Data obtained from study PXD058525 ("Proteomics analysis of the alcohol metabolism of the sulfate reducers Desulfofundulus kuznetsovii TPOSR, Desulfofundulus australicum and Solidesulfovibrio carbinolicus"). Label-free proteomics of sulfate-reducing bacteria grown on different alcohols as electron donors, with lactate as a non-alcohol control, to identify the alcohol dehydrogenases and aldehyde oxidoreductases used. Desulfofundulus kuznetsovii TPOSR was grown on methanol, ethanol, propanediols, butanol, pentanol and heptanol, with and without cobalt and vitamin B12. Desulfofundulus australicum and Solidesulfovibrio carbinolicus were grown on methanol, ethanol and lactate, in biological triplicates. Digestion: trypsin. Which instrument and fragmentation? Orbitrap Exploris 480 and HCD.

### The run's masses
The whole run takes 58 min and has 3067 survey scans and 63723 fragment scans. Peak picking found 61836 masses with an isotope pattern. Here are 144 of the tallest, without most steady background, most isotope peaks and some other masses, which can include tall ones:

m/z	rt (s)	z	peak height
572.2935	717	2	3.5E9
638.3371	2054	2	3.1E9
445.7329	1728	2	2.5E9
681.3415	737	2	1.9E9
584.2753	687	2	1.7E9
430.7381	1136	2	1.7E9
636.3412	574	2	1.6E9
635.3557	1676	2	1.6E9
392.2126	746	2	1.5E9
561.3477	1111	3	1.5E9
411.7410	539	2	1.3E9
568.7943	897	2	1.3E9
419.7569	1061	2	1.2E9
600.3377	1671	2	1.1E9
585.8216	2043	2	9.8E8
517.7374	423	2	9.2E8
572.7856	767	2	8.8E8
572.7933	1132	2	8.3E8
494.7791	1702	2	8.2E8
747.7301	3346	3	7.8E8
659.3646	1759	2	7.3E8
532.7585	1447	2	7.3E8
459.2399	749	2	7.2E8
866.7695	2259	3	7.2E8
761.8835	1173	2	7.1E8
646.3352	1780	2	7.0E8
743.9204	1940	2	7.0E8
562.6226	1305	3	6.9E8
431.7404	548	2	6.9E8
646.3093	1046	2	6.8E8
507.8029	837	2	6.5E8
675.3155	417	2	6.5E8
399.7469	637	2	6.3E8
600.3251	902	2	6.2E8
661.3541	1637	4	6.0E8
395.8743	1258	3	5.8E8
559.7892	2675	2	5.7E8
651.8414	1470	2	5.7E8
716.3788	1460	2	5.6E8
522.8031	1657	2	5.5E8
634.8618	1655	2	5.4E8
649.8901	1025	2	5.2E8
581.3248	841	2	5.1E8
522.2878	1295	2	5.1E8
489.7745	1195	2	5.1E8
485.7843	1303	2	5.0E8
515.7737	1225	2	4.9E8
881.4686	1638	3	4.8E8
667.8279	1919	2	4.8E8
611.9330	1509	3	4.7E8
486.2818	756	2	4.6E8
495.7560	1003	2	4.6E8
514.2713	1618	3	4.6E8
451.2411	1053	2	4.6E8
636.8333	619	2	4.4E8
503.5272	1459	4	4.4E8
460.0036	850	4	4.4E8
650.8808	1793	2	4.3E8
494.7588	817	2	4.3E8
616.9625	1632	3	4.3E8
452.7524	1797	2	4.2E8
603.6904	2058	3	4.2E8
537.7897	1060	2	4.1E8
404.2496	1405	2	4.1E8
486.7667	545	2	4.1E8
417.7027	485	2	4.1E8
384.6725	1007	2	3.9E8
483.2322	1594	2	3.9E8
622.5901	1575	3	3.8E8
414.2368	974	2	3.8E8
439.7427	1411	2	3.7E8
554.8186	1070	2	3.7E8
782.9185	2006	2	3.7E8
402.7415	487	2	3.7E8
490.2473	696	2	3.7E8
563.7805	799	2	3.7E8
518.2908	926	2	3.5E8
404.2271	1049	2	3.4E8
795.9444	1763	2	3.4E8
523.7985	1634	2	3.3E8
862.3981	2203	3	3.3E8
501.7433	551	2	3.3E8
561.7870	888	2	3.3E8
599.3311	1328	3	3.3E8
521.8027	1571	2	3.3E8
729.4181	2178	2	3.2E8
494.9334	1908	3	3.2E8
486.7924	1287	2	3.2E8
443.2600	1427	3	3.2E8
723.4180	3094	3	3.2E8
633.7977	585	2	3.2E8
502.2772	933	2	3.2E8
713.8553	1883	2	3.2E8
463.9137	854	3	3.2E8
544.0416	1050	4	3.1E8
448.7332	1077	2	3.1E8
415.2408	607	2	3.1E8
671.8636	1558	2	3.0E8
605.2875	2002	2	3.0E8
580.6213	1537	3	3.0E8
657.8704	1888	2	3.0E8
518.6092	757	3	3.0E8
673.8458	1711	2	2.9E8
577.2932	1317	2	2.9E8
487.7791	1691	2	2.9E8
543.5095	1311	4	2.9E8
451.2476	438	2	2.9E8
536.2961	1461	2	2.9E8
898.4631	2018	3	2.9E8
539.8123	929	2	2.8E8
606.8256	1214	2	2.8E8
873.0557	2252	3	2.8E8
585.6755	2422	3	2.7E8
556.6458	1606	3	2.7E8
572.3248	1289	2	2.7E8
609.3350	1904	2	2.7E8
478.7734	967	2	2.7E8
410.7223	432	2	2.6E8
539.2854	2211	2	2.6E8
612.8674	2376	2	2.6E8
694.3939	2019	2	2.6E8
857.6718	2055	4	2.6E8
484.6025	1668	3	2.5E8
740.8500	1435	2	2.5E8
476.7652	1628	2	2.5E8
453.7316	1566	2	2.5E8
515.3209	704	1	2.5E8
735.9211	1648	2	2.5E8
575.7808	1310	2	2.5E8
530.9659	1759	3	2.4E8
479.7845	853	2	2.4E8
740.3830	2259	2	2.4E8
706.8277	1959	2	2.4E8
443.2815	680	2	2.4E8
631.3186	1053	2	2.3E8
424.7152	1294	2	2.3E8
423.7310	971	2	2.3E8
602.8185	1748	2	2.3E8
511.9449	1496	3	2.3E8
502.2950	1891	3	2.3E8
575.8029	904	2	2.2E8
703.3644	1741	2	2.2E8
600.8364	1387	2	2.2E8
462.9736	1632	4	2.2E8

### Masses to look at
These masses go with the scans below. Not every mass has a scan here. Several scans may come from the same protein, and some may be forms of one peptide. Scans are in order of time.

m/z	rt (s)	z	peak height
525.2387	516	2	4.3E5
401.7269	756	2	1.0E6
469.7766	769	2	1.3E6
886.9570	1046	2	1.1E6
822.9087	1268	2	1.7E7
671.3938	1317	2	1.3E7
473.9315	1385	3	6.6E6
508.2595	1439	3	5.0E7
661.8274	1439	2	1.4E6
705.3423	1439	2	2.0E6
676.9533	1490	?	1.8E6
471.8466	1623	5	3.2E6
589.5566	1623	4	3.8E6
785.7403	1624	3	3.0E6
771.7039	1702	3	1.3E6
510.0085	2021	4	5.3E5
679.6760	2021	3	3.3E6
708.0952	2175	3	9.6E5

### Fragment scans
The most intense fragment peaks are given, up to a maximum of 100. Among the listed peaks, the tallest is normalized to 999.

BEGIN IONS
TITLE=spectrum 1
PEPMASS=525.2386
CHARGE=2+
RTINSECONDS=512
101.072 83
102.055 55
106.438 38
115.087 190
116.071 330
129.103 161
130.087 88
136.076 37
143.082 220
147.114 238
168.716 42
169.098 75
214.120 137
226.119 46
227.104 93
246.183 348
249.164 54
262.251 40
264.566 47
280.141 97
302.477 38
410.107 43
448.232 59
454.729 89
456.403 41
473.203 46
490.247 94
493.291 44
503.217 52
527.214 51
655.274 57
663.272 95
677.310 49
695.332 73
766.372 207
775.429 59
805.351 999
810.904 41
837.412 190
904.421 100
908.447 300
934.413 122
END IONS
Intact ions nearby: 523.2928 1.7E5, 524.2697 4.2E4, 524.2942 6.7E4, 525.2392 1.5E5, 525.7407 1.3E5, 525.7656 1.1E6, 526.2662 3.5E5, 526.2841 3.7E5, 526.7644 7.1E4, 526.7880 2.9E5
Fragment matches:
116.071 → y1 +P
280.141 → b3 +AHA
448.232 → b5 +PA
677.310 → b8 +GDG
934.413 → b10 +EQ
226.119 → y2-H2O
227.104 → y2-NH3
527.214 → y5-H2O
655.274 → y7-H2O
101.072 → Q immonium
102.055 → E immonium
Ranking: {"AHAPAGDGEQP": "likely, 75%", "anything else": "long shot, 25%"}
From: Metal transporter (C3Y92_00615, A0A4P6HX52, Solidesulfovibrio carbinolicus), if the peptide is right

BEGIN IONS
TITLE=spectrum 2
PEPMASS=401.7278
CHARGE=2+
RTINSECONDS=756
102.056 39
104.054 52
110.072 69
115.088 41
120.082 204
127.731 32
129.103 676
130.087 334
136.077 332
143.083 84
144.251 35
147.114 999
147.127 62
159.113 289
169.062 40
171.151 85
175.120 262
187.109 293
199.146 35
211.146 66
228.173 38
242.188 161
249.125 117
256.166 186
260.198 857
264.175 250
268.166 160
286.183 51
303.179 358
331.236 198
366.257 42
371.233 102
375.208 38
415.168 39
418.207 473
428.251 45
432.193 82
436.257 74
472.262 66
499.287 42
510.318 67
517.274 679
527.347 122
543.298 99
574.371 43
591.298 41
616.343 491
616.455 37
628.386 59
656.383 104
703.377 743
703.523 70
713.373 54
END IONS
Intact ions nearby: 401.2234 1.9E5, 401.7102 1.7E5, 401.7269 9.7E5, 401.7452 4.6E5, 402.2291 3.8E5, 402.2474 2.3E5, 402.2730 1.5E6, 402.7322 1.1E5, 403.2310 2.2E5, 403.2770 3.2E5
Fragment matches:
175.120 → y1 +R
303.179 → y3 +AG
418.207 → y4 +D
517.274 → y5 +V
616.343 → y6 +V
703.377 → y7 +S
187.109 → b2 +VS
268.166 → b3-H2O
159.113 → a2
Ranking: {"VSVVDAGR": "near certain, 99%"}
From: Amine oxidase (C3Y92_04420, A0A4P6HIY4, Solidesulfovibrio carbinolicus)

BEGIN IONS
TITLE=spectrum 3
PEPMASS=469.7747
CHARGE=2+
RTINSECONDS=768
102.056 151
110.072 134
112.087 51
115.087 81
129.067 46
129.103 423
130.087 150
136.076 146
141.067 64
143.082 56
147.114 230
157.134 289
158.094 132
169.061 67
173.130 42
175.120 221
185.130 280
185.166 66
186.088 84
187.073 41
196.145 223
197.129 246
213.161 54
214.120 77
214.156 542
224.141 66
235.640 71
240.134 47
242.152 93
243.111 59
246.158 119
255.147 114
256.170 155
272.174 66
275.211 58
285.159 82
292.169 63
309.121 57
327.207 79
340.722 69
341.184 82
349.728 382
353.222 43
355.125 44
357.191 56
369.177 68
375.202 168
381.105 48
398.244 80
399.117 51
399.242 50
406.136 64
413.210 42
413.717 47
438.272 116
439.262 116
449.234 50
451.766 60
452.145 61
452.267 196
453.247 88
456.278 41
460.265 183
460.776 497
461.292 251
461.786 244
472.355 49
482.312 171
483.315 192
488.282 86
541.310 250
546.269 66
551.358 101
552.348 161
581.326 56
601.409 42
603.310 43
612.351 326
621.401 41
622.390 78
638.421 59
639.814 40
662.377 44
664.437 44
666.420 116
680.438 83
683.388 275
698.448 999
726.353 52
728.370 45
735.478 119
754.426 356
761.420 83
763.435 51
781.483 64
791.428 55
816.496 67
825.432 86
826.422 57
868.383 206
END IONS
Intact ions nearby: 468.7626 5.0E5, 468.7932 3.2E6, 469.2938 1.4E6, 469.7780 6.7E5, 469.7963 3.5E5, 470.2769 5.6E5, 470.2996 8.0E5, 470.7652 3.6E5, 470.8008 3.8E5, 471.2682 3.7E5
Fragment matches:
175.120 → y1 +R
541.310 → y5
612.351 → y6 +A
683.388 → y7 +A
754.426 → y8 +A
185.130 → b2 +AL
256.170 → b3 +A
327.207 → b4 +A
398.244 → b5 +A
158.094 → y1-NH3
452.267 → y4-H2O
453.247 → y4-NH3
157.134 → a2
460.776 → parent-H2O 2+
214.120 → int(AAA)
240.134 → int(AAP)
285.159 → int(AAAA)
112.087 → R-NH3 immonium
Ranking: {"ALAAAAPPTR": "very likely, 90%"}
From: Metal transporter (C3Y92_00615, A0A4P6HX52, Solidesulfovibrio carbinolicus)

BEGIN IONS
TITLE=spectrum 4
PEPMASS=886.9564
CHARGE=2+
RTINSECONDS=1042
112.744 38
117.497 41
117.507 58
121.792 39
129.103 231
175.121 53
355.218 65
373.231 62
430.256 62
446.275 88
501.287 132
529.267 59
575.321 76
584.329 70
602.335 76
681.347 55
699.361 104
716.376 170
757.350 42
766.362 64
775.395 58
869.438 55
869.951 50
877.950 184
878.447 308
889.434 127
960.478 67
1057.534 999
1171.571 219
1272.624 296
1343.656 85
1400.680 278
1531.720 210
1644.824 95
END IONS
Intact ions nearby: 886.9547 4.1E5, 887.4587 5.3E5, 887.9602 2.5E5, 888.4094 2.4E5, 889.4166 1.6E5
Fragment matches:
175.121 → y1 +R
446.275 → y4 +GTI
575.321 → y5 +E
775.395 → y7 +AE
889.434 → y8 +N
960.478 → y9 +A
1057.534 → y10 +P
529.267 → y10 2+
1171.571 → y11 +N
1272.624 → y12 +T
1343.656 → y13 +A
1400.680 → y14 +G
1531.720 → y15 +M
766.362 → y15 2+
1644.824 → y16 +L
373.231 → b3 +KLM
430.256 → b4 +G
501.287 → b5 +A
602.335 → b6 +T
716.376 → b7 +N
757.350 → y15-H2O 2+
355.218 → b3-H2O
584.329 → b6-H2O
699.361 → b7-NH3
877.950 → parent-H2O 2+
878.447 → parent-NH3 2+
Ranking: {"KLMGATNPANAEEGTIR": "near certain, 99%"}
From: Nucleoside diphosphate kinase (ndk, A0A4V0YQQ5, Solidesulfovibrio carbinolicus)

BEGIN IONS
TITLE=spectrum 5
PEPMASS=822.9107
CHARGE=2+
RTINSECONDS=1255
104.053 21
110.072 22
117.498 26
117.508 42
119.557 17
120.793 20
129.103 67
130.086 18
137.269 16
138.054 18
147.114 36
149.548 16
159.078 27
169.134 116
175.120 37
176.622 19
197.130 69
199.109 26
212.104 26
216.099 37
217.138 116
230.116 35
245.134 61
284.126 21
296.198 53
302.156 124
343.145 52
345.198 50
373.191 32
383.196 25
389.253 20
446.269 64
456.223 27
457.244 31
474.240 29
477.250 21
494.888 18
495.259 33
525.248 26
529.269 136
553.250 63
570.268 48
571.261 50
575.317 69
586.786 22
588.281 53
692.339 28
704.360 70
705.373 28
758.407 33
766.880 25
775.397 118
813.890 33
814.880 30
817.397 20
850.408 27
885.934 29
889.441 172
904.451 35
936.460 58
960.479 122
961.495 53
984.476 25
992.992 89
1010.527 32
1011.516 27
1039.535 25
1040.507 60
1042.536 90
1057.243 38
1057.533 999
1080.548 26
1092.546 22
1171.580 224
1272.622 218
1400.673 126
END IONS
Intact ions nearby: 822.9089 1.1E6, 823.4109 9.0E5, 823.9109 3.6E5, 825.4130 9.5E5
Relative to scan 4, this peptide measures about 128.09 Da lighter. Recurring here: scan 4's y7, y8, y9, y10, y10 2+, y11, y12 and y14. Shifted by that mass: scan 4's b3 to 245.134 (b2 here), b4 to 302.156 (b3 here), b5 to 373.191 (b4 here), b6 to 474.240 (b5 here), b7 to 588.281 (b6 here).
Fragment matches:
175.120 → y1 +R
389.253 → y3 +TI
446.269 → y4 +G
575.317 → y5 +E
704.360 → y6 +E
775.397 → y7 +A
889.441 → y8 +N
960.479 → y9 +A
1057.533 → y10 +P
529.269 → y10 2+
1171.580 → y11 +N
1272.622 → y12 +T
1400.673 → y14 +GA
245.134 → b2 +LM
302.156 → b3 +G
373.191 → b4 +A
474.240 → b5 +T
588.281 → b6 +N
1040.507 → y10-NH3
692.339 → y14-NH3 2+
456.223 → b5-H2O
570.268 → b6-H2O
571.261 → b6-NH3
217.138 → a2
345.198 → a4
159.078 → int(GT)
212.104 → int(NP)
216.099 → int(TN)
230.116 → int(GAT)
104.053 → M immonium
Ranking: {"LMGATNPANAEEGTIR": "near certain, 99%"}
From: Nucleoside diphosphate kinase (ndk, A0A4V0YQQ5, Solidesulfovibrio carbinolicus)

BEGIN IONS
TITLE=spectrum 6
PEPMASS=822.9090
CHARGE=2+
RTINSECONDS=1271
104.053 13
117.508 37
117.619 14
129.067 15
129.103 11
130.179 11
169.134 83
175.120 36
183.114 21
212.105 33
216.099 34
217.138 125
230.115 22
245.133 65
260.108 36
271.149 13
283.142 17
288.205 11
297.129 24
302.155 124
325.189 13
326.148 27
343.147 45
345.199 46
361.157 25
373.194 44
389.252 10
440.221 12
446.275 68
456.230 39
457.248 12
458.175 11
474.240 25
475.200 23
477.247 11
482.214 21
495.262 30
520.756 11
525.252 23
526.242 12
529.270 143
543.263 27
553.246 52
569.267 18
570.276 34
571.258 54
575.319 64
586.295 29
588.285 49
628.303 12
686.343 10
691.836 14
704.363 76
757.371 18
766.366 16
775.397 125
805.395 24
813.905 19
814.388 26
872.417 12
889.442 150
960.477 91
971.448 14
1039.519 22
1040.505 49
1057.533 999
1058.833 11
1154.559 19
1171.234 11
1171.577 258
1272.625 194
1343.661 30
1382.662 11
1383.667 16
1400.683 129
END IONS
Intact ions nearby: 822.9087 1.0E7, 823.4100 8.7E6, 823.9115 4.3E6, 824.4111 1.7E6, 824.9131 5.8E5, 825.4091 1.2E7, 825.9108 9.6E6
Same precursor as scan 5 and at about the same time. Shared peaks include that scan's y7, y8, y9, y10, y10 2+, y11, y12 and y14.
Fragment matches:
175.120 → y1 +R
288.205 → y2 +I
389.252 → y3 +T
446.275 → y4 +G
575.319 → y5 +E
704.363 → y6 +E
775.397 → y7 +A
889.442 → y8 +N
960.477 → y9 +A
1057.533 → y10 +P
529.270 → y10 2+
1171.577 → y11 +N
586.295 → y11 2+
1272.625 → y12 +T
1343.661 → y13 +A
1400.683 → y14 +G
766.366 → y15 2+ +M
245.133 → b2 +LM
302.155 → b3 +G
373.194 → b4 +A
474.240 → b5 +T
588.285 → b6 +N
872.417 → y8-NH3
1039.519 → y10-H2O
1040.505 → y10-NH3
520.756 → y10-NH3 2+
1154.559 → y11-NH3
628.303 → y12-NH3 2+
1382.662 → y14-H2O
1383.667 → y14-NH3
691.836 → y14-H2O 2+
456.230 → b5-H2O
570.276 → b6-H2O
571.258 → b6-NH3
217.138 → a2
345.199 → a4
813.905 → parent-H2O 2+
814.388 → parent-NH3 2+
129.067 → int(GA)
212.105 → int(NP)
216.099 → int(TN)
230.115 → int(GAT)
260.108 → int(MGA)
283.142 → int(NPA)
361.157 → int(MGAT)
104.053 → M immonium
Ranking: {"LMGATNPANAEEGTIR": "near certain, 99%"}
From: Nucleoside diphosphate kinase (ndk, A0A4V0YQQ5, Solidesulfovibrio carbinolicus)

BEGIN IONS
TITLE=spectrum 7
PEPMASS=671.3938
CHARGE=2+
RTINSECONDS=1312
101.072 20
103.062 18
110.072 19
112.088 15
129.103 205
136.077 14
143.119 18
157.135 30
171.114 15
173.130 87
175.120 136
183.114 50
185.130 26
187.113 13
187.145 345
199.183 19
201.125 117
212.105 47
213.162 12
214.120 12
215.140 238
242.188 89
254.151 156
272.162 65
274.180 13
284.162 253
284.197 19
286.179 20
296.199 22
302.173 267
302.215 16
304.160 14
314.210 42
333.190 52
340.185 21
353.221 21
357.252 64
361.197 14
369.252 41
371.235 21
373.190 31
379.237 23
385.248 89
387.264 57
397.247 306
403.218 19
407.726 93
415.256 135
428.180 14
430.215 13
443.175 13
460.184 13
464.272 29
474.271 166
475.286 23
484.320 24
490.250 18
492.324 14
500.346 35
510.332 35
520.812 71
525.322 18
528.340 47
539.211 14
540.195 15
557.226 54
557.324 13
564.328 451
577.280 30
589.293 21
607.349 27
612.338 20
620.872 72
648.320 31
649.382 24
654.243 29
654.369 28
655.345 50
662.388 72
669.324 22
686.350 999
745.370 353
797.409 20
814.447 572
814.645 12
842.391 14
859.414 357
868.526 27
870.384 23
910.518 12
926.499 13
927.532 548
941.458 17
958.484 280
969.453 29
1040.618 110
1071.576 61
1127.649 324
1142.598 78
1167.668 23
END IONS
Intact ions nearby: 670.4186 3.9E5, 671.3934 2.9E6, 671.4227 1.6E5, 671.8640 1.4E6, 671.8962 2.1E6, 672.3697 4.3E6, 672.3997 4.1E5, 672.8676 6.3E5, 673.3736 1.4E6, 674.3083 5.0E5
Fragment matches:
175.120 → y1 +R
304.160 → y2 +E
474.271 → y4 +AV
589.293 → y5 +D
686.350 → y6 +P
814.447 → y7 +K
407.726 → y7 2+
927.532 → y8 +I
464.272 → y8 2+
1040.618 → y9 +I
520.812 → y9 2+
1127.649 → y10 +S
564.328 → y10 2+
620.872 → y11 2+ +L
215.140 → b2 +TL
302.173 → b3 +S
415.256 → b4 +I
528.340 → b5 +I
868.526 → b8 +KPD
1167.668 → b11 +AVE
669.324 → y6-NH3
284.162 → b3-H2O
397.247 → b4-H2O
510.332 → b5-H2O
187.145 → a2
274.180 → a3
387.264 → a4
500.346 → a5
662.388 → parent-H2O 2+
143.119 → int(AV-CO)
171.114 → int(AV)
173.130 → int(LS-CO)
183.114 → int(LS-H2O)
201.125 → int(LS)
242.188 → int(IK)
296.199 → int(LSI-H2O)
314.210 → int(LSI)
112.088 → R-NH3 immonium
Ranking: {"TLSIIKPDAVER": "near certain, 99%"}
From: Nucleoside diphosphate kinase (ndk, A0A4V0YQQ5, Solidesulfovibrio carbinolicus)

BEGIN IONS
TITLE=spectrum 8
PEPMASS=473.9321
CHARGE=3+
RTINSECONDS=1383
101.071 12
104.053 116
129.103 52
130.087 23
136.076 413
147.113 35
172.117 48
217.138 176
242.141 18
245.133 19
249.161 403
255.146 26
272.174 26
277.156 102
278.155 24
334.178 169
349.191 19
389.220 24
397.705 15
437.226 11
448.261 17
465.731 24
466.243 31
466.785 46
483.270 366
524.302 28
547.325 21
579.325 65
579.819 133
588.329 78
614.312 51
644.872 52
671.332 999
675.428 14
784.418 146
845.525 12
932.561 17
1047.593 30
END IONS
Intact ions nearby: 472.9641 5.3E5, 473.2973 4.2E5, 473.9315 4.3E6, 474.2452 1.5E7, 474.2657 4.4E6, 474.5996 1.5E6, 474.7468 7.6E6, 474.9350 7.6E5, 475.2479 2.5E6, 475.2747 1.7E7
Fragment matches:
147.113 → y1 +K
278.155 → y2 +M
349.191 → y3 +A
448.261 → y4 +V
547.325 → y5 +V
675.428 → y6 +K
845.525 → y8 +GL
932.561 → y9 +S
466.785 → y9 2+
1047.593 → y10 +D
524.302 → y10 2+
588.329 → y11 2+ +Q
644.872 → y12 2+ +I
245.133 → b2 +MI
437.226 → b8 2+
129.103 → y1-H2O
130.087 → y1-NH3
579.325 → y11-H2O 2+
579.819 → y11-NH3 2+
217.138 → a2
101.071 → Q immonium
104.053 → M immonium
Ranking: {"MIQDSGLKVVAMK": "near certain, 99%"}
From: Nucleoside diphosphate kinase (ndk, A0A4V0YQQ5, Solidesulfovibrio carbinolicus)
Likely interfering peptide: YLGMPNPR, 2+, precursor 474.25. Ions: y2 272.174, b2 277.156, b3 334.178, y4 483.270, y5 614.312, y6 671.332, y7 784.418

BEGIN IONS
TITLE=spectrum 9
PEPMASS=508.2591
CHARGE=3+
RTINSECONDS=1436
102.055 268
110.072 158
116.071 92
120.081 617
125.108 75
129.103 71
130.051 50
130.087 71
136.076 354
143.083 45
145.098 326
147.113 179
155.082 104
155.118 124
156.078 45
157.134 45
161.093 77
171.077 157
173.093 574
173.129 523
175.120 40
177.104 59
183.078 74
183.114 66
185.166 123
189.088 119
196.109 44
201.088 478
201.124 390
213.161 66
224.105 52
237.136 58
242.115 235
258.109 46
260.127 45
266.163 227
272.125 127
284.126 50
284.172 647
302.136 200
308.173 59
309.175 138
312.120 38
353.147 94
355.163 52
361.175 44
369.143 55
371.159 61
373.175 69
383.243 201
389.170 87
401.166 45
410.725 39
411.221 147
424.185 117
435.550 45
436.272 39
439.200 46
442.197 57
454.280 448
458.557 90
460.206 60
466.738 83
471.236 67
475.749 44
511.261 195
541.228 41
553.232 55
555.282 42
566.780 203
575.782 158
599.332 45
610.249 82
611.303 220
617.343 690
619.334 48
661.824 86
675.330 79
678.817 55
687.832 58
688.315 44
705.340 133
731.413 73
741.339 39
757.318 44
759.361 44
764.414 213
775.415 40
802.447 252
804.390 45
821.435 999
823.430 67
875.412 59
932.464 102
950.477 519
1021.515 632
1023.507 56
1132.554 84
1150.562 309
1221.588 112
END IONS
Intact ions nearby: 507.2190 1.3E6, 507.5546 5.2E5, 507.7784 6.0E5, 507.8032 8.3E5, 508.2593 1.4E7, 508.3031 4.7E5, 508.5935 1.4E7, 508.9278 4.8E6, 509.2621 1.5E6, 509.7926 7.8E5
Fragment matches:
147.113 → y1 +K
284.172 → y2 +H
383.243 → y3 +V
454.280 → y4 +A
617.343 → y5 +Y
309.175 → y5 2+
764.414 → y6 +F
821.435 → y7 +G
411.221 → y7 2+
950.477 → y8 +E
475.749 → y8 2+
1021.515 → y9 +A
511.261 → y9 2+
1150.562 → y10 +E
575.782 → y10 2+
1221.588 → y11 +A
611.303 → y11 2+
661.824 → y12 2+ +T
705.340 → y13 2+ +S
201.124 → b2 +LS
759.361 → b8
129.103 → y1-H2O
130.087 → y1-NH3
266.163 → y2-H2O
436.272 → y4-H2O
932.464 → y8-H2O
466.738 → y8-H2O 2+
1132.554 → y10-H2O
566.780 → y10-H2O 2+
183.114 → b2-H2O
555.282 → b6-H2O
741.339 → b8-H2O
173.129 → a2
145.098 → int(TA-CO)
155.082 → int(TA-H2O)
161.093 → int(ST-CO)
171.077 → int(ST-H2O)
173.093 → int(TA)
183.078 → int(AE-H2O)
189.088 → int(ST)
201.088 → int(AE)
237.136 → int(VH)
242.115 → int(STA-H2O)
258.109 → int(AEG)
260.127 → int(STA)
272.125 → int(AEA)
284.126 → int(TAE-H2O)
302.136 → int(TAE)
308.173 → int(AVH)
373.175 → int(TAEA)
389.170 → int(STAE)
401.166 → int(AEAE)
439.200 → int(GFYA)
471.236 → int(YAVH)
102.055 → E immonium
110.072 → H immonium
120.081 → F immonium
136.076 → Y immonium
Ranking: {"LSTAEAEGFYAVHK": "near certain, 99%"}
From: Nucleoside diphosphate kinase (ndk, A0A4V0YQQ5, Solidesulfovibrio carbinolicus)

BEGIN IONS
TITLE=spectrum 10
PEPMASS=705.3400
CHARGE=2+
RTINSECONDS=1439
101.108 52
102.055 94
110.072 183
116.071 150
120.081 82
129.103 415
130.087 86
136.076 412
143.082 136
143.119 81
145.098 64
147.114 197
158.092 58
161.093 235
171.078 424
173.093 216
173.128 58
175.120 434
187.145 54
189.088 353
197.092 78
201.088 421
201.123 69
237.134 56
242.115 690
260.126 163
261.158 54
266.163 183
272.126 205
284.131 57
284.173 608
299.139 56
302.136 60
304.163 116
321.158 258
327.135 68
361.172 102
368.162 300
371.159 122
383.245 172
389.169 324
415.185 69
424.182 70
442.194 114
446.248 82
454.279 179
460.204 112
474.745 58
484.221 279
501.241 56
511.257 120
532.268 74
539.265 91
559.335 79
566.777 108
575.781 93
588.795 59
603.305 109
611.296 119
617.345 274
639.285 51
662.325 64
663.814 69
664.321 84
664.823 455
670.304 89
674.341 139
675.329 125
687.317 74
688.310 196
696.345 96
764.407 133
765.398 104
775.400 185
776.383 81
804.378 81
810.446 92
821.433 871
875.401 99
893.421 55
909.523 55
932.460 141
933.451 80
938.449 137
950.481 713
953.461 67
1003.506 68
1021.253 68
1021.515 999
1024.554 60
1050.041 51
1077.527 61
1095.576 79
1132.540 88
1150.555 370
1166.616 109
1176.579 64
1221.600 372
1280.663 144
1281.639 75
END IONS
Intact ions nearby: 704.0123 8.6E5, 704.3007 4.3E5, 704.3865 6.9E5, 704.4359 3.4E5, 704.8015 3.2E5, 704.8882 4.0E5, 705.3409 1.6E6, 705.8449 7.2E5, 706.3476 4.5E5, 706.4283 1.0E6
Against scan 9, this peptide measures about 113.09 Da lighter. The two peak together, so the shorter may have broken off the longer in the ion source. The peaks in common include that scan's y7, y8, y9, y9 2+, y10, y10 2+, y11 and y11 2+.
Fragment matches:
147.114 → y1 +K
284.173 → y2 +H
383.245 → y3 +V
454.279 → y4 +A
617.345 → y5 +Y
764.407 → y6 +F
821.433 → y7 +G
950.481 → y8 +E
1021.515 → y9 +A
511.257 → y9 2+
1150.555 → y10 +E
575.781 → y10 2+
1221.600 → y11 +A
611.296 → y11 2+
189.088 → b2 +ST
260.126 → b3 +A
389.169 → b4 +E
460.204 → b5 +A
129.103 → y1-H2O
130.087 → y1-NH3
266.163 → y2-H2O
932.460 → y8-H2O
933.451 → y8-NH3
1003.506 → y9-H2O
1132.540 → y10-H2O
566.777 → y10-H2O 2+
171.078 → b2-H2O
242.115 → b3-H2O
371.159 → b4-H2O
442.194 → b5-H2O
161.093 → a2
361.172 → a4
696.345 → parent-H2O 2+
145.098 → int(TA-CO)
173.093 → int(TA)
201.088 → int(AE)
237.134 → int(VH)
272.126 → int(AEA)
302.136 → int(TAE)
368.162 → int(GFY)
101.108 → K immonium
102.055 → E immonium
110.072 → H immonium
120.081 → F immonium
136.076 → Y immonium
Ranking: {"STAEAEGFYAVHK": "near certain, 99%"}
From: Nucleoside diphosphate kinase (ndk, A0A4V0YQQ5, Solidesulfovibrio carbinolicus)

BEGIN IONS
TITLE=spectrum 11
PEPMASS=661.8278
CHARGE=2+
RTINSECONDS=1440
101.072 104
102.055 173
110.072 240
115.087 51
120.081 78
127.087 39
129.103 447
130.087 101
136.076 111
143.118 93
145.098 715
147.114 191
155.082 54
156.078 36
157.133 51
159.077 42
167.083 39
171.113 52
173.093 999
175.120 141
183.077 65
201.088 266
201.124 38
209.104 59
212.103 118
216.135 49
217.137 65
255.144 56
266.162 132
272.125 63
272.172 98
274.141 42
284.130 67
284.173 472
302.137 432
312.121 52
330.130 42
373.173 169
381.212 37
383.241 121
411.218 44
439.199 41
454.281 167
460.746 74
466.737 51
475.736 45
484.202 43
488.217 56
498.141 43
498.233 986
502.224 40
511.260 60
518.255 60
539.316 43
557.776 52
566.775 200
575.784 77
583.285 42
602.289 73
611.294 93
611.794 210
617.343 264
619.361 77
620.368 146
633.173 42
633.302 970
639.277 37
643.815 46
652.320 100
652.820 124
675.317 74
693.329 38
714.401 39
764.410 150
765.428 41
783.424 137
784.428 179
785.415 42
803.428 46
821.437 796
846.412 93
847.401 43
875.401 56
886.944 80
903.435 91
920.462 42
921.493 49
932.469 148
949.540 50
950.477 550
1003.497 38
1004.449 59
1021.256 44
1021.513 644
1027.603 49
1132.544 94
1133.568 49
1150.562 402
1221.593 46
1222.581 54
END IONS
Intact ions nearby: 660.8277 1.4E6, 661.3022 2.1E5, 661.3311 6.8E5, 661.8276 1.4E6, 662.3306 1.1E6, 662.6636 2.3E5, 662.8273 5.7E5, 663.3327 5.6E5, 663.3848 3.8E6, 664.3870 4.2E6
Against scan 10, the neutral mass is about 87.02 Da lighter. The two peak together, so the shorter may have broken off the longer in the ion source. Recurring here: scan 10's y7, y8, y9, y9 2+, y10, y10 2+, y11 and y11 2+. Moved by the same mass: that scan's b4 to 302.137 (b3 here), b5 to 373.173 (b4 here).
Fragment matches:
147.114 → y1 +K
284.173 → y2 +H
383.241 → y3 +V
454.281 → y4 +A
617.343 → y5 +Y
764.410 → y6 +F
821.437 → y7 +G
411.218 → y7 2+
950.477 → y8 +E
475.736 → y8 2+
1021.513 → y9 +A
511.260 → y9 2+
1150.562 → y10 +E
575.784 → y10 2+
1221.593 → y11 +A
611.294 → y11 2+
173.093 → b2 +TA
302.137 → b3 +E
373.173 → b4 +A
502.224 → b5 +E
129.103 → y1-H2O
130.087 → y1-NH3
266.162 → y2-H2O
932.469 → y8-H2O
466.737 → y8-H2O 2+
1003.497 → y9-H2O
1132.544 → y10-H2O
566.775 → y10-H2O 2+
602.289 → y11-H2O 2+
155.082 → b2-H2O
484.202 → b5-H2O
145.098 → a2
274.141 → a3
652.820 → parent-H2O 2+
143.118 → int(AV-CO)
171.113 → int(AV)
183.077 → int(AE-H2O)
201.088 → int(AE)
272.125 → int(AEA)
312.121 → int(EAE-H2O)
330.130 → int(EAE)
439.199 → int(GFYA)
102.055 → E immonium
110.072 → H immonium
120.081 → F immonium
136.076 → Y immonium
Ranking: {"TAEAEGFYAVHK": "near certain, 99%"}
From: Nucleoside diphosphate kinase (ndk, A0A4V0YQQ5, Solidesulfovibrio carbinolicus)

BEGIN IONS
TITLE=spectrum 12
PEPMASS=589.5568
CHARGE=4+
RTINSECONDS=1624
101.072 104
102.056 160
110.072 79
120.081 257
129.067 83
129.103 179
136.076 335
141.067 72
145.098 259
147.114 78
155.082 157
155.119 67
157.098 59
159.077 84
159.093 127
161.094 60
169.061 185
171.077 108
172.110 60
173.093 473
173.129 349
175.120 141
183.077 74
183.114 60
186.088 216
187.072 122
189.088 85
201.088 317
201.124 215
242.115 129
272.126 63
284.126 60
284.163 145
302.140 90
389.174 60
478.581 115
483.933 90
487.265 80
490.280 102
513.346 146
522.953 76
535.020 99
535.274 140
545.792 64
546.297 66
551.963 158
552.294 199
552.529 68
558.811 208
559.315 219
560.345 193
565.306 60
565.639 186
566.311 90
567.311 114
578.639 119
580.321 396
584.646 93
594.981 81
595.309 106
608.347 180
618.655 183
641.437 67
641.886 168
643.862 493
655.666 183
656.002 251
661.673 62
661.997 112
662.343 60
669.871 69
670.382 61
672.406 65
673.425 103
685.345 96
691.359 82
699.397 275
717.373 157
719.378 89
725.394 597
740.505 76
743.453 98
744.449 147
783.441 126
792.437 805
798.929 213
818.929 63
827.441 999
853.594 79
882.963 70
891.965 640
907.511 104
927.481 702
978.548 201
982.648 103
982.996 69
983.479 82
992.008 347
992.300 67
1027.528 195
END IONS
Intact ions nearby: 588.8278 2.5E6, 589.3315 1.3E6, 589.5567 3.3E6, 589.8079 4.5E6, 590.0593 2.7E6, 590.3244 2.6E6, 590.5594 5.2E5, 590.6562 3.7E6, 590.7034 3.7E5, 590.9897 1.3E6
Relative to scan 9, this peptide measures about 832.44 Da heavier. Recurring here: scan 9's b2. Shifted by that mass, divided by the ion's charge: that scan's y5 2+ to 725.394 (y11 2+ here), y7 2+ to 827.441 (y13 2+ here), y8 2+ to 891.965 (y14 2+ here), y9 2+ to 927.481 (y15 2+ here), y10 2+ to 992.008 (y16 2+ here).
Fragment matches:
175.120 → y1 +R
566.311 → y4 +PFF
490.280 → y7 2+ +KER
558.811 → y8 2+ +H
608.347 → y9 2+ +V
643.862 → y10 2+ +A
725.394 → y11 2+ +Y
483.933 → y11 3+
798.929 → y12 2+ +F
827.441 → y13 2+ +G
551.963 → y13 3+
891.965 → y14 2+ +E
594.981 → y14 3+
927.481 → y15 2+ +A
618.655 → y15 3+
992.008 → y16 2+ +E
661.673 → y16 3+
1027.528 → y17 2+ +A
685.345 → y17 3+
201.124 → b2 +LS
818.929 → y13-NH3 2+
882.963 → y14-H2O 2+
982.996 → y16-H2O 2+
983.479 → y16-NH3 2+
183.114 → b2-H2O
284.163 → b3-H2O
173.129 → a2
145.098 → int(TA-CO)
155.082 → int(TA-H2O)
159.077 → int(EG-CO)
161.094 → int(ST-CO)
169.061 → int(EG-H2O)
171.077 → int(ST-H2O)
173.093 → int(TA)
183.077 → int(AE-H2O)
187.072 → int(EG)
189.088 → int(ST)
201.088 → int(AE)
272.126 → int(AEA)
102.056 → E immonium
110.072 → H immonium
120.081 → F immonium
136.076 → Y immonium
552.294 → y13 3+ isotope
559.315 → y8 2+ isotope
Ranking: {"LSTAEAEGFYAVHKERPFFR": "near certain, 99%"}
From: Nucleoside diphosphate kinase (ndk, A0A4V0YQQ5, Solidesulfovibrio carbinolicus)
Likely interfering peptide: GQWDYHEIVKPGVLK, 3+, precursor 590.32. Ions: y1 147.114, b2 186.088, y5 513.346, y6 641.437, y7 740.505, y8 853.594

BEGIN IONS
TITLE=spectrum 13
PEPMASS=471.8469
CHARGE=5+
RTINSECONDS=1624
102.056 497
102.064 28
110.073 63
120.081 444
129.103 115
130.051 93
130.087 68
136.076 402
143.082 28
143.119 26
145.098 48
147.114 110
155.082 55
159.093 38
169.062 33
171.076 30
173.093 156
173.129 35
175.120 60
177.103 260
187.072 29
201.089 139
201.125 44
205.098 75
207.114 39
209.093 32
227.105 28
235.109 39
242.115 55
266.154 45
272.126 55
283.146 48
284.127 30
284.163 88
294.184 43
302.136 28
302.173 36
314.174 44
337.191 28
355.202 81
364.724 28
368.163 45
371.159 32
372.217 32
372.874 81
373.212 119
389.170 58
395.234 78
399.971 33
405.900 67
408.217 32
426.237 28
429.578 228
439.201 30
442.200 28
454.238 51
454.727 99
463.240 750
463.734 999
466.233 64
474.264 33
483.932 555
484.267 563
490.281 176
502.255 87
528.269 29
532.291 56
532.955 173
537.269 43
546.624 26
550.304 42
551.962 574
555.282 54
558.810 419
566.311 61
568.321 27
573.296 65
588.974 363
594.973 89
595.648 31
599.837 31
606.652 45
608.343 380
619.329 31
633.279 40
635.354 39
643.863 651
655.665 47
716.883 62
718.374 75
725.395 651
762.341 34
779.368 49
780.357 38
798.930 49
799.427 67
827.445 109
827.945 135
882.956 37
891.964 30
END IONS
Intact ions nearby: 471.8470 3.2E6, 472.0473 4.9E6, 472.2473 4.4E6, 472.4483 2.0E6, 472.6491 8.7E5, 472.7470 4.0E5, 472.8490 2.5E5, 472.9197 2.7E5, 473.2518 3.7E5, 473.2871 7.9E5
Same neutral mass as scan 12, at another charge and at about the same time. Shared peaks include scan 12's y10 2+, y11 2+, y11 3+, y12 2+, y13 2+, y13 3+, y14 2+ and y14 3+.
Fragment matches:
175.120 → y1 +R
566.311 → y4 +PFF
426.237 → y6 2+ +ER
490.281 → y7 2+ +K
558.810 → y8 2+ +H
372.874 → y8 3+
608.343 → y9 2+ +V
405.900 → y9 3+
643.863 → y10 2+ +A
429.578 → y10 3+
725.395 → y11 2+ +Y
483.932 → y11 3+
798.930 → y12 2+ +F
532.955 → y12 3+
827.445 → y13 2+ +G
551.962 → y13 3+
891.964 → y14 2+ +E
594.973 → y14 3+
201.125 → b2 +LS
302.173 → b3 +T
373.212 → b4 +A
502.255 → b5 +E
573.296 → b6 +A
550.304 → y8-NH3 2+
599.837 → y9-NH3 2+
635.354 → y10-NH3 2+
716.883 → y11-NH3 2+
882.956 → y14-H2O 2+
284.163 → b3-H2O
355.202 → b4-H2O
555.282 → b6-H2O
173.129 → a2
145.098 → int(TA-CO)
155.082 → int(TA-H2O)
169.062 → int(EG-H2O)
173.093 → int(TA)
177.103 → int(GF-CO)
187.072 → int(EG)
201.089 → int(AE)
205.098 → int(GF)
207.114 → int(YA-CO)
235.109 → int(YA)
272.126 → int(AEA)
284.127 → int(TAE-H2O)
302.136 → int(TAE)
368.163 → int(GFY)
389.170 → int(STAE)
439.201 → int(GFYA)
102.056 → E immonium
110.073 → H immonium
120.081 → F immonium
136.076 → Y immonium
484.267 → y11 3+ isotope
799.427 → y12 2+ isotope
827.945 → y13 2+ isotope
Ranking: {"LSTAEAEGFYAVHKERPFFR": "near certain, 99%"}
From: Nucleoside diphosphate kinase (ndk, A0A4V0YQQ5, Solidesulfovibrio carbinolicus)

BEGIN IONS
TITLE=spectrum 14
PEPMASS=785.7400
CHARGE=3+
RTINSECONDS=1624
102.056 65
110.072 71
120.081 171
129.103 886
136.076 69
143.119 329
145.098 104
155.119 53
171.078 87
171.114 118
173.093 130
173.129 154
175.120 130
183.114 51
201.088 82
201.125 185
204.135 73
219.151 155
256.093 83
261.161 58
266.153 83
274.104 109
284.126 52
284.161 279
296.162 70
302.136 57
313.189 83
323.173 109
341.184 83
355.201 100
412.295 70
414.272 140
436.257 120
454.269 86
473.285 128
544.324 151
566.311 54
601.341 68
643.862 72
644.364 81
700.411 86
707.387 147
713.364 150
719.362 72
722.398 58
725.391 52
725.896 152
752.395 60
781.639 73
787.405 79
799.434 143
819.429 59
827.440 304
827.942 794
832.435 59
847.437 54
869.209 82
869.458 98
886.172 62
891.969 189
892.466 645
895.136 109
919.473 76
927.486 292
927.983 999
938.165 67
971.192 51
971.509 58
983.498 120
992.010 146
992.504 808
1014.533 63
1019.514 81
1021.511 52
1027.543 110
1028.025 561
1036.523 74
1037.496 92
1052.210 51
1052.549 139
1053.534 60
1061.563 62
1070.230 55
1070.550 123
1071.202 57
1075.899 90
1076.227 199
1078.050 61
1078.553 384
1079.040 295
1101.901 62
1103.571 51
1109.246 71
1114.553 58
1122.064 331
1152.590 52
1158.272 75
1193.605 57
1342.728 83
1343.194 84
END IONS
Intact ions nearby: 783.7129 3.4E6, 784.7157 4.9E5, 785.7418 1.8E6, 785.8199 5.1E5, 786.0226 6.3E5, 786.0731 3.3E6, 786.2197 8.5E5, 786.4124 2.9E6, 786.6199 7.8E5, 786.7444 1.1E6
The same neutral mass as scan 13, in a different charge state and at about the same time. Shared peaks include that scan's b2, y1, y4, y10 2+, y11 2+, y13 2+ and y14 2+.
Fragment matches:
175.120 → y1 +R
566.311 → y4 +PFF
722.398 → y5 +R
643.862 → y10 2+
725.391 → y11 2+ +Y
827.440 → y13 2+ +GF
891.969 → y14 2+ +E
927.486 → y15 2+ +A
992.010 → y16 2+ +E
1078.050 → y18 2+ +TA
201.125 → b2 +LS
983.498 → y16-NH3 2+
183.114 → b2-H2O
284.161 → b3-H2O
355.201 → b4-H2O
173.129 → a2
102.056 → E immonium
110.072 → H immonium
120.081 → F immonium
136.076 → Y immonium
644.364 → y10 2+ isotope
Ranking: {"LSTAEAEGFYAVHKERPFFR": "near certain, 99%"}
From: Nucleoside diphosphate kinase (ndk, A0A4V0YQQ5, Solidesulfovibrio carbinolicus)

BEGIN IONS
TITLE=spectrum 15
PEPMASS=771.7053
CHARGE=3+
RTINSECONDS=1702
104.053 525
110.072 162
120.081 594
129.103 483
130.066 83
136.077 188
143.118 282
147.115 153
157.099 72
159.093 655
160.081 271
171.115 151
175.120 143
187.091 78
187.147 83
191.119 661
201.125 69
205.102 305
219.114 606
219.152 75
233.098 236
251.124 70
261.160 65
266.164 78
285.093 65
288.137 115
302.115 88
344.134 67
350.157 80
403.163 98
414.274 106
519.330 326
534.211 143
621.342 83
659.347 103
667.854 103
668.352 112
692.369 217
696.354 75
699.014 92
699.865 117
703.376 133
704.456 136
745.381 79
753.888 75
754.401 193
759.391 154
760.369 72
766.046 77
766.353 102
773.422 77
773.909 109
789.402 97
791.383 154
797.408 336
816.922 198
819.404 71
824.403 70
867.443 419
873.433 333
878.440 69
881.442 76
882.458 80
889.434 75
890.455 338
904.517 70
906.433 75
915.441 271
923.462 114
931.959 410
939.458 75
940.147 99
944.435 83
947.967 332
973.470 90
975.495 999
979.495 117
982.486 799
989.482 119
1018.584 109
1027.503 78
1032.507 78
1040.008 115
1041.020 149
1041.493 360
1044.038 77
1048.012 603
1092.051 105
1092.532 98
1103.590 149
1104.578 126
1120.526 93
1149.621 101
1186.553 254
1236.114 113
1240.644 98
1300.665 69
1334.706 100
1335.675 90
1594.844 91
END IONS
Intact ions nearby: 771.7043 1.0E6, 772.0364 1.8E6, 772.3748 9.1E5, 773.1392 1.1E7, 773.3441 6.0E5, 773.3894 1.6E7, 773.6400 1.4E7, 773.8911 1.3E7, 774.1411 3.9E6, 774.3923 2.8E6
Fragment matches:
175.120 → y1 +R
692.369 → y6
878.440 → y8 +AD
975.495 → y9 +P
1103.590 → y10 +K
1240.644 → y11 +H
699.865 → y13 2+ +SA
816.922 → y15 2+ +SF
867.443 → y16 2+ +T
931.959 → y17 2+ +E
982.486 → y18 2+ +T
1048.012 → y19 2+ +M
219.114 → b2 +AF
350.157 → b3 +M
789.402 → y7-H2O
973.470 → y18-H2O 2+
191.119 → a2
104.053 → M immonium
110.072 → H immonium
120.081 → F immonium
Ranking: {"AFMTETSFSAHKPADFAGLER": "near certain, 99%"}
From: Amine oxidase (C3Y92_04420, A0A4P6HIY4, Solidesulfovibrio carbinolicus)

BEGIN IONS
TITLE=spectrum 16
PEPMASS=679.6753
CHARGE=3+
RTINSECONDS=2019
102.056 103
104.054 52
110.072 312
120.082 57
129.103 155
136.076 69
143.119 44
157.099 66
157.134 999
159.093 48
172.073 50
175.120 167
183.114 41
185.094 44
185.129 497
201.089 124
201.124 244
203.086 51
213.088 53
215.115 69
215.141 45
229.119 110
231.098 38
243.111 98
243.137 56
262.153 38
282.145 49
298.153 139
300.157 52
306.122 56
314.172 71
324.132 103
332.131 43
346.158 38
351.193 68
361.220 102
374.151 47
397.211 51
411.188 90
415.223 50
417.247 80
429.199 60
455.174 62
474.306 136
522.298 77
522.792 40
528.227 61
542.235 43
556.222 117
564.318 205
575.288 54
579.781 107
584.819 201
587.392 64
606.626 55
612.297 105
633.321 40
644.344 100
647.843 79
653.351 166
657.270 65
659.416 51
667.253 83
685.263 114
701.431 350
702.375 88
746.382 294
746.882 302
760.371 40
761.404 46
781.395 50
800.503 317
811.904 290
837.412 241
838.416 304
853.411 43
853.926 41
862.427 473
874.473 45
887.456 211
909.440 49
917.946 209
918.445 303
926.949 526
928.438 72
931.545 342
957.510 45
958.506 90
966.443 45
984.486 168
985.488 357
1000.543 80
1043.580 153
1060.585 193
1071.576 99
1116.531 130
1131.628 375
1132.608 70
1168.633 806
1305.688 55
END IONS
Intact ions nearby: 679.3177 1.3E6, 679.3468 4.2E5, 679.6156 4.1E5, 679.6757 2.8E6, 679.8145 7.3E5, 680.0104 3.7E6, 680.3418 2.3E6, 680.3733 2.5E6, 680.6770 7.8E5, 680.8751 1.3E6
Fragment matches:
175.120 → y1 +R
417.247 → y3 +LE
564.318 → y4 +F
351.193 → y5 2+ +H
887.456 → y6 +W
1000.543 → y7 +L
1071.576 → y8 +A
1168.633 → y9 +P
584.819 → y9 2+
1305.688 → y10 +H
653.351 → y10 2+
746.382 → y12 2+ +GE
811.904 → y13 2+ +M
862.427 → y14 2+ +T
575.288 → y14 3+
926.949 → y15 2+ +E
185.129 → b2 +AL
314.172 → b3 +E
415.223 → b4 +T
966.443 → b9
644.344 → y10-H2O 2+
917.946 → y15-H2O 2+
397.211 → b4-H2O
157.134 → a2
213.088 → int(ET-H2O)
215.141 → int(LE-CO)
231.098 → int(ET)
243.137 → int(LE)
306.122 → int(GEH-H2O)
324.132 → int(GEH)
455.174 → int(MGEH)
102.056 → E immonium
104.054 → M immonium
110.072 → H immonium
120.082 → F immonium
159.093 → W immonium
746.882 → y12 2+ isotope
918.445 → y15-H2O 2+ isotope
Ranking: {"ALETMGEHPALWHFLER": "near certain, 99%"}
From: Metal transporter (C3Y92_00615, A0A4P6HX52, Solidesulfovibrio carbinolicus)
Likely interfering peptide: EVAEMVNIISVR, 2+, precursor 680.37. Ions: b2 229.119, b3 300.157, y3 361.220, b4 429.199, y4 474.306, y5 587.392, y6 701.431, y7 800.503, y8 931.545, y9 1060.585, y10 1131.628

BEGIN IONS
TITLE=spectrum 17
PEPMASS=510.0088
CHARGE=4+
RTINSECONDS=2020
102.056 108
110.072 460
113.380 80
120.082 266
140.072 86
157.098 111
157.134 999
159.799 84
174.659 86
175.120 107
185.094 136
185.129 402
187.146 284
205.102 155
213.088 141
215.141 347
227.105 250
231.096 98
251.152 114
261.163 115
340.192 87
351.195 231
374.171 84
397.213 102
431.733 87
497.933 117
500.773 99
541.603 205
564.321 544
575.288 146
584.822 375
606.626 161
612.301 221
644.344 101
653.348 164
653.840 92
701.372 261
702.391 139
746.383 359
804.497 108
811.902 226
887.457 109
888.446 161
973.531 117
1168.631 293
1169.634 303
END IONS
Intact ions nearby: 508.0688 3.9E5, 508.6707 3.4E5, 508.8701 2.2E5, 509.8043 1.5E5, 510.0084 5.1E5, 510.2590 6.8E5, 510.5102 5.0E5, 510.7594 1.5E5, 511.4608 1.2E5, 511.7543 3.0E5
Same neutral mass as scan 16, at another charge and at about the same time. Shared peaks include that scan's y5 2+, y6, y9, y9 2+, y10 2+, y12 2+, y13 2+ and y14 3+.
Fragment matches:
175.120 → y1 +R
564.321 → y4 +FLE
701.372 → y5 +H
351.195 → y5 2+
887.457 → y6 +W
500.773 → y7 2+ +L
1168.631 → y9 +PA
584.822 → y9 2+
653.348 → y10 2+ +H
746.383 → y12 2+ +GE
811.902 → y13 2+ +M
541.603 → y13 3+
575.288 → y14 3+ +T
185.129 → b2 +AL
644.344 → y10-H2O 2+
397.213 → b4-H2O
157.134 → a2
261.163 → int(FL)
102.056 → E immonium
110.072 → H immonium
120.082 → F immonium
1169.634 → y9 isotope
Ranking: {"ALETMGEHPALWHFLER": "near certain, 99%"}
From: Metal transporter (C3Y92_00615, A0A4P6HX52, Solidesulfovibrio carbinolicus)

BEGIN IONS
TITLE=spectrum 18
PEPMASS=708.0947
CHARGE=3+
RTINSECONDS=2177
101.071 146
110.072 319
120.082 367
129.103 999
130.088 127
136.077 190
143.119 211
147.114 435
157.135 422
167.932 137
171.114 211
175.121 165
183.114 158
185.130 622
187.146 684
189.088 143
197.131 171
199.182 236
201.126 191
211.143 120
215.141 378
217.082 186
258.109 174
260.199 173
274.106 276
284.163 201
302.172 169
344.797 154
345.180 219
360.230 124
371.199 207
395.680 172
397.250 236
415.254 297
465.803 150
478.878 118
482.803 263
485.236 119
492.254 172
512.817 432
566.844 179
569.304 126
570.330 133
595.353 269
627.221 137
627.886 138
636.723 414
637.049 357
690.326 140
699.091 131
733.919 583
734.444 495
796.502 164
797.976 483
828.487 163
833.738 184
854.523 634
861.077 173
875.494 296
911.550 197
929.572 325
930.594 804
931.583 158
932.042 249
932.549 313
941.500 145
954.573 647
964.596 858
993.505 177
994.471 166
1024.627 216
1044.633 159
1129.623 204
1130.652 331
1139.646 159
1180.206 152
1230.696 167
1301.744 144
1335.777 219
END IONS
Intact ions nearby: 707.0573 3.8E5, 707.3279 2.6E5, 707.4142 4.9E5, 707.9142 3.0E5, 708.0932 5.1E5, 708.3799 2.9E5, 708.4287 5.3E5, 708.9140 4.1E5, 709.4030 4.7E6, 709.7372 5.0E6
Against scan 7, the neutral mass is about 780.49 Da heavier. The peaks in common include scan 7's b2, b3 and b4. Shifted by that mass, divided by the ion's charge: scan 7's y7 2+ to 797.976 (y15 2+ here), y8 2+ to 854.523 (y16 2+ here), y10 2+ to 954.573 (y18 2+ here).
Fragment matches:
147.114 → y1 +K
260.199 → y2 +L
187.146 → y3 2+ +I
627.886 → y12 2+
733.919 → y14 2+ +PD
797.976 → y15 2+ +K
854.523 → y16 2+ +I
954.573 → y18 2+ +SI
636.723 → y18 3+
215.141 → b2 +TL
302.172 → b3 +S
415.254 → b4 +I
875.494 → b17 2+
932.042 → b18 2+ +I
129.103 → y1-H2O
130.088 → y1-NH3
197.131 → b2-H2O
284.163 → b3-H2O
397.250 → b4-H2O
932.549 → b18 2+ isotope
Ranking: {"TLSIIKPDAVERNLAGAILK": "very likely, 90%"}
From: Nucleoside diphosphate kinase (ndk, A0A4V0YQQ5, Solidesulfovibrio carbinolicus)

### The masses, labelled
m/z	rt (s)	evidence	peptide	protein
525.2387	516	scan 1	AHAPAGDGEQP (uncertain)	Metal transporter (A0A4P6HX52), if the peptide is right
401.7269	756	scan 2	VSVVDAGR	Amine oxidase (A0A4P6HIY4)
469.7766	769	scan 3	ALAAAAPPTR	Metal transporter (A0A4P6HX52)
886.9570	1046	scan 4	KLMGATNPANAEEGTIR	ndk
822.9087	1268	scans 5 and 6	LMGATNPANAEEGTIR	ndk
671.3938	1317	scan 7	TLSIIKPDAVER	ndk
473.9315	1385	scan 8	MIQDSGLKVVAMK	ndk
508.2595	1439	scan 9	LSTAEAEGFYAVHK	ndk
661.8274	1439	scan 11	TAEAEGFYAVHK	ndk
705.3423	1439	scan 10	STAEAEGFYAVHK	ndk
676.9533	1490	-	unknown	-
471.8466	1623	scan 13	LSTAEAEGFYAVHKERPFFR	ndk
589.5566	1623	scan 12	LSTAEAEGFYAVHKERPFFR	ndk
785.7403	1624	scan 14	LSTAEAEGFYAVHKERPFFR	ndk
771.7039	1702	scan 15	AFMTETSFSAHKPADFAGLER	Amine oxidase (A0A4P6HIY4)
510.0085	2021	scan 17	ALETMGEHPALWHFLER	Metal transporter (A0A4P6HX52)
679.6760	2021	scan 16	ALETMGEHPALWHFLER	Metal transporter (A0A4P6HX52)
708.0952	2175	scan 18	TLSIIKPDAVERNLAGAILK	ndk

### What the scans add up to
- Scans 2 and 15: 2 peptides of Amine oxidase (C3Y92_04420, A0A4P6HIY4, Solidesulfovibrio carbinolicus). These scans cover residues 178-185 and 343-363 of its 459 residues.
- Scans 3, 16 and 17: 2 peptides of Metal transporter (C3Y92_00615, A0A4P6HX52, Solidesulfovibrio carbinolicus). These scans cover residues 134-143 and 259-275 of its 398 residues. Scan 1 may belong here too.
- Scans 4, 5, 6, 7, 8, 9, 10, 11, 12, 13, 14 and 18: 9 peptides of Nucleoside diphosphate kinase (ndk, A0A4V0YQQ5, Solidesulfovibrio carbinolicus). These scans cover residues 4-36, 40-59 and 86-102 of its 138 residues.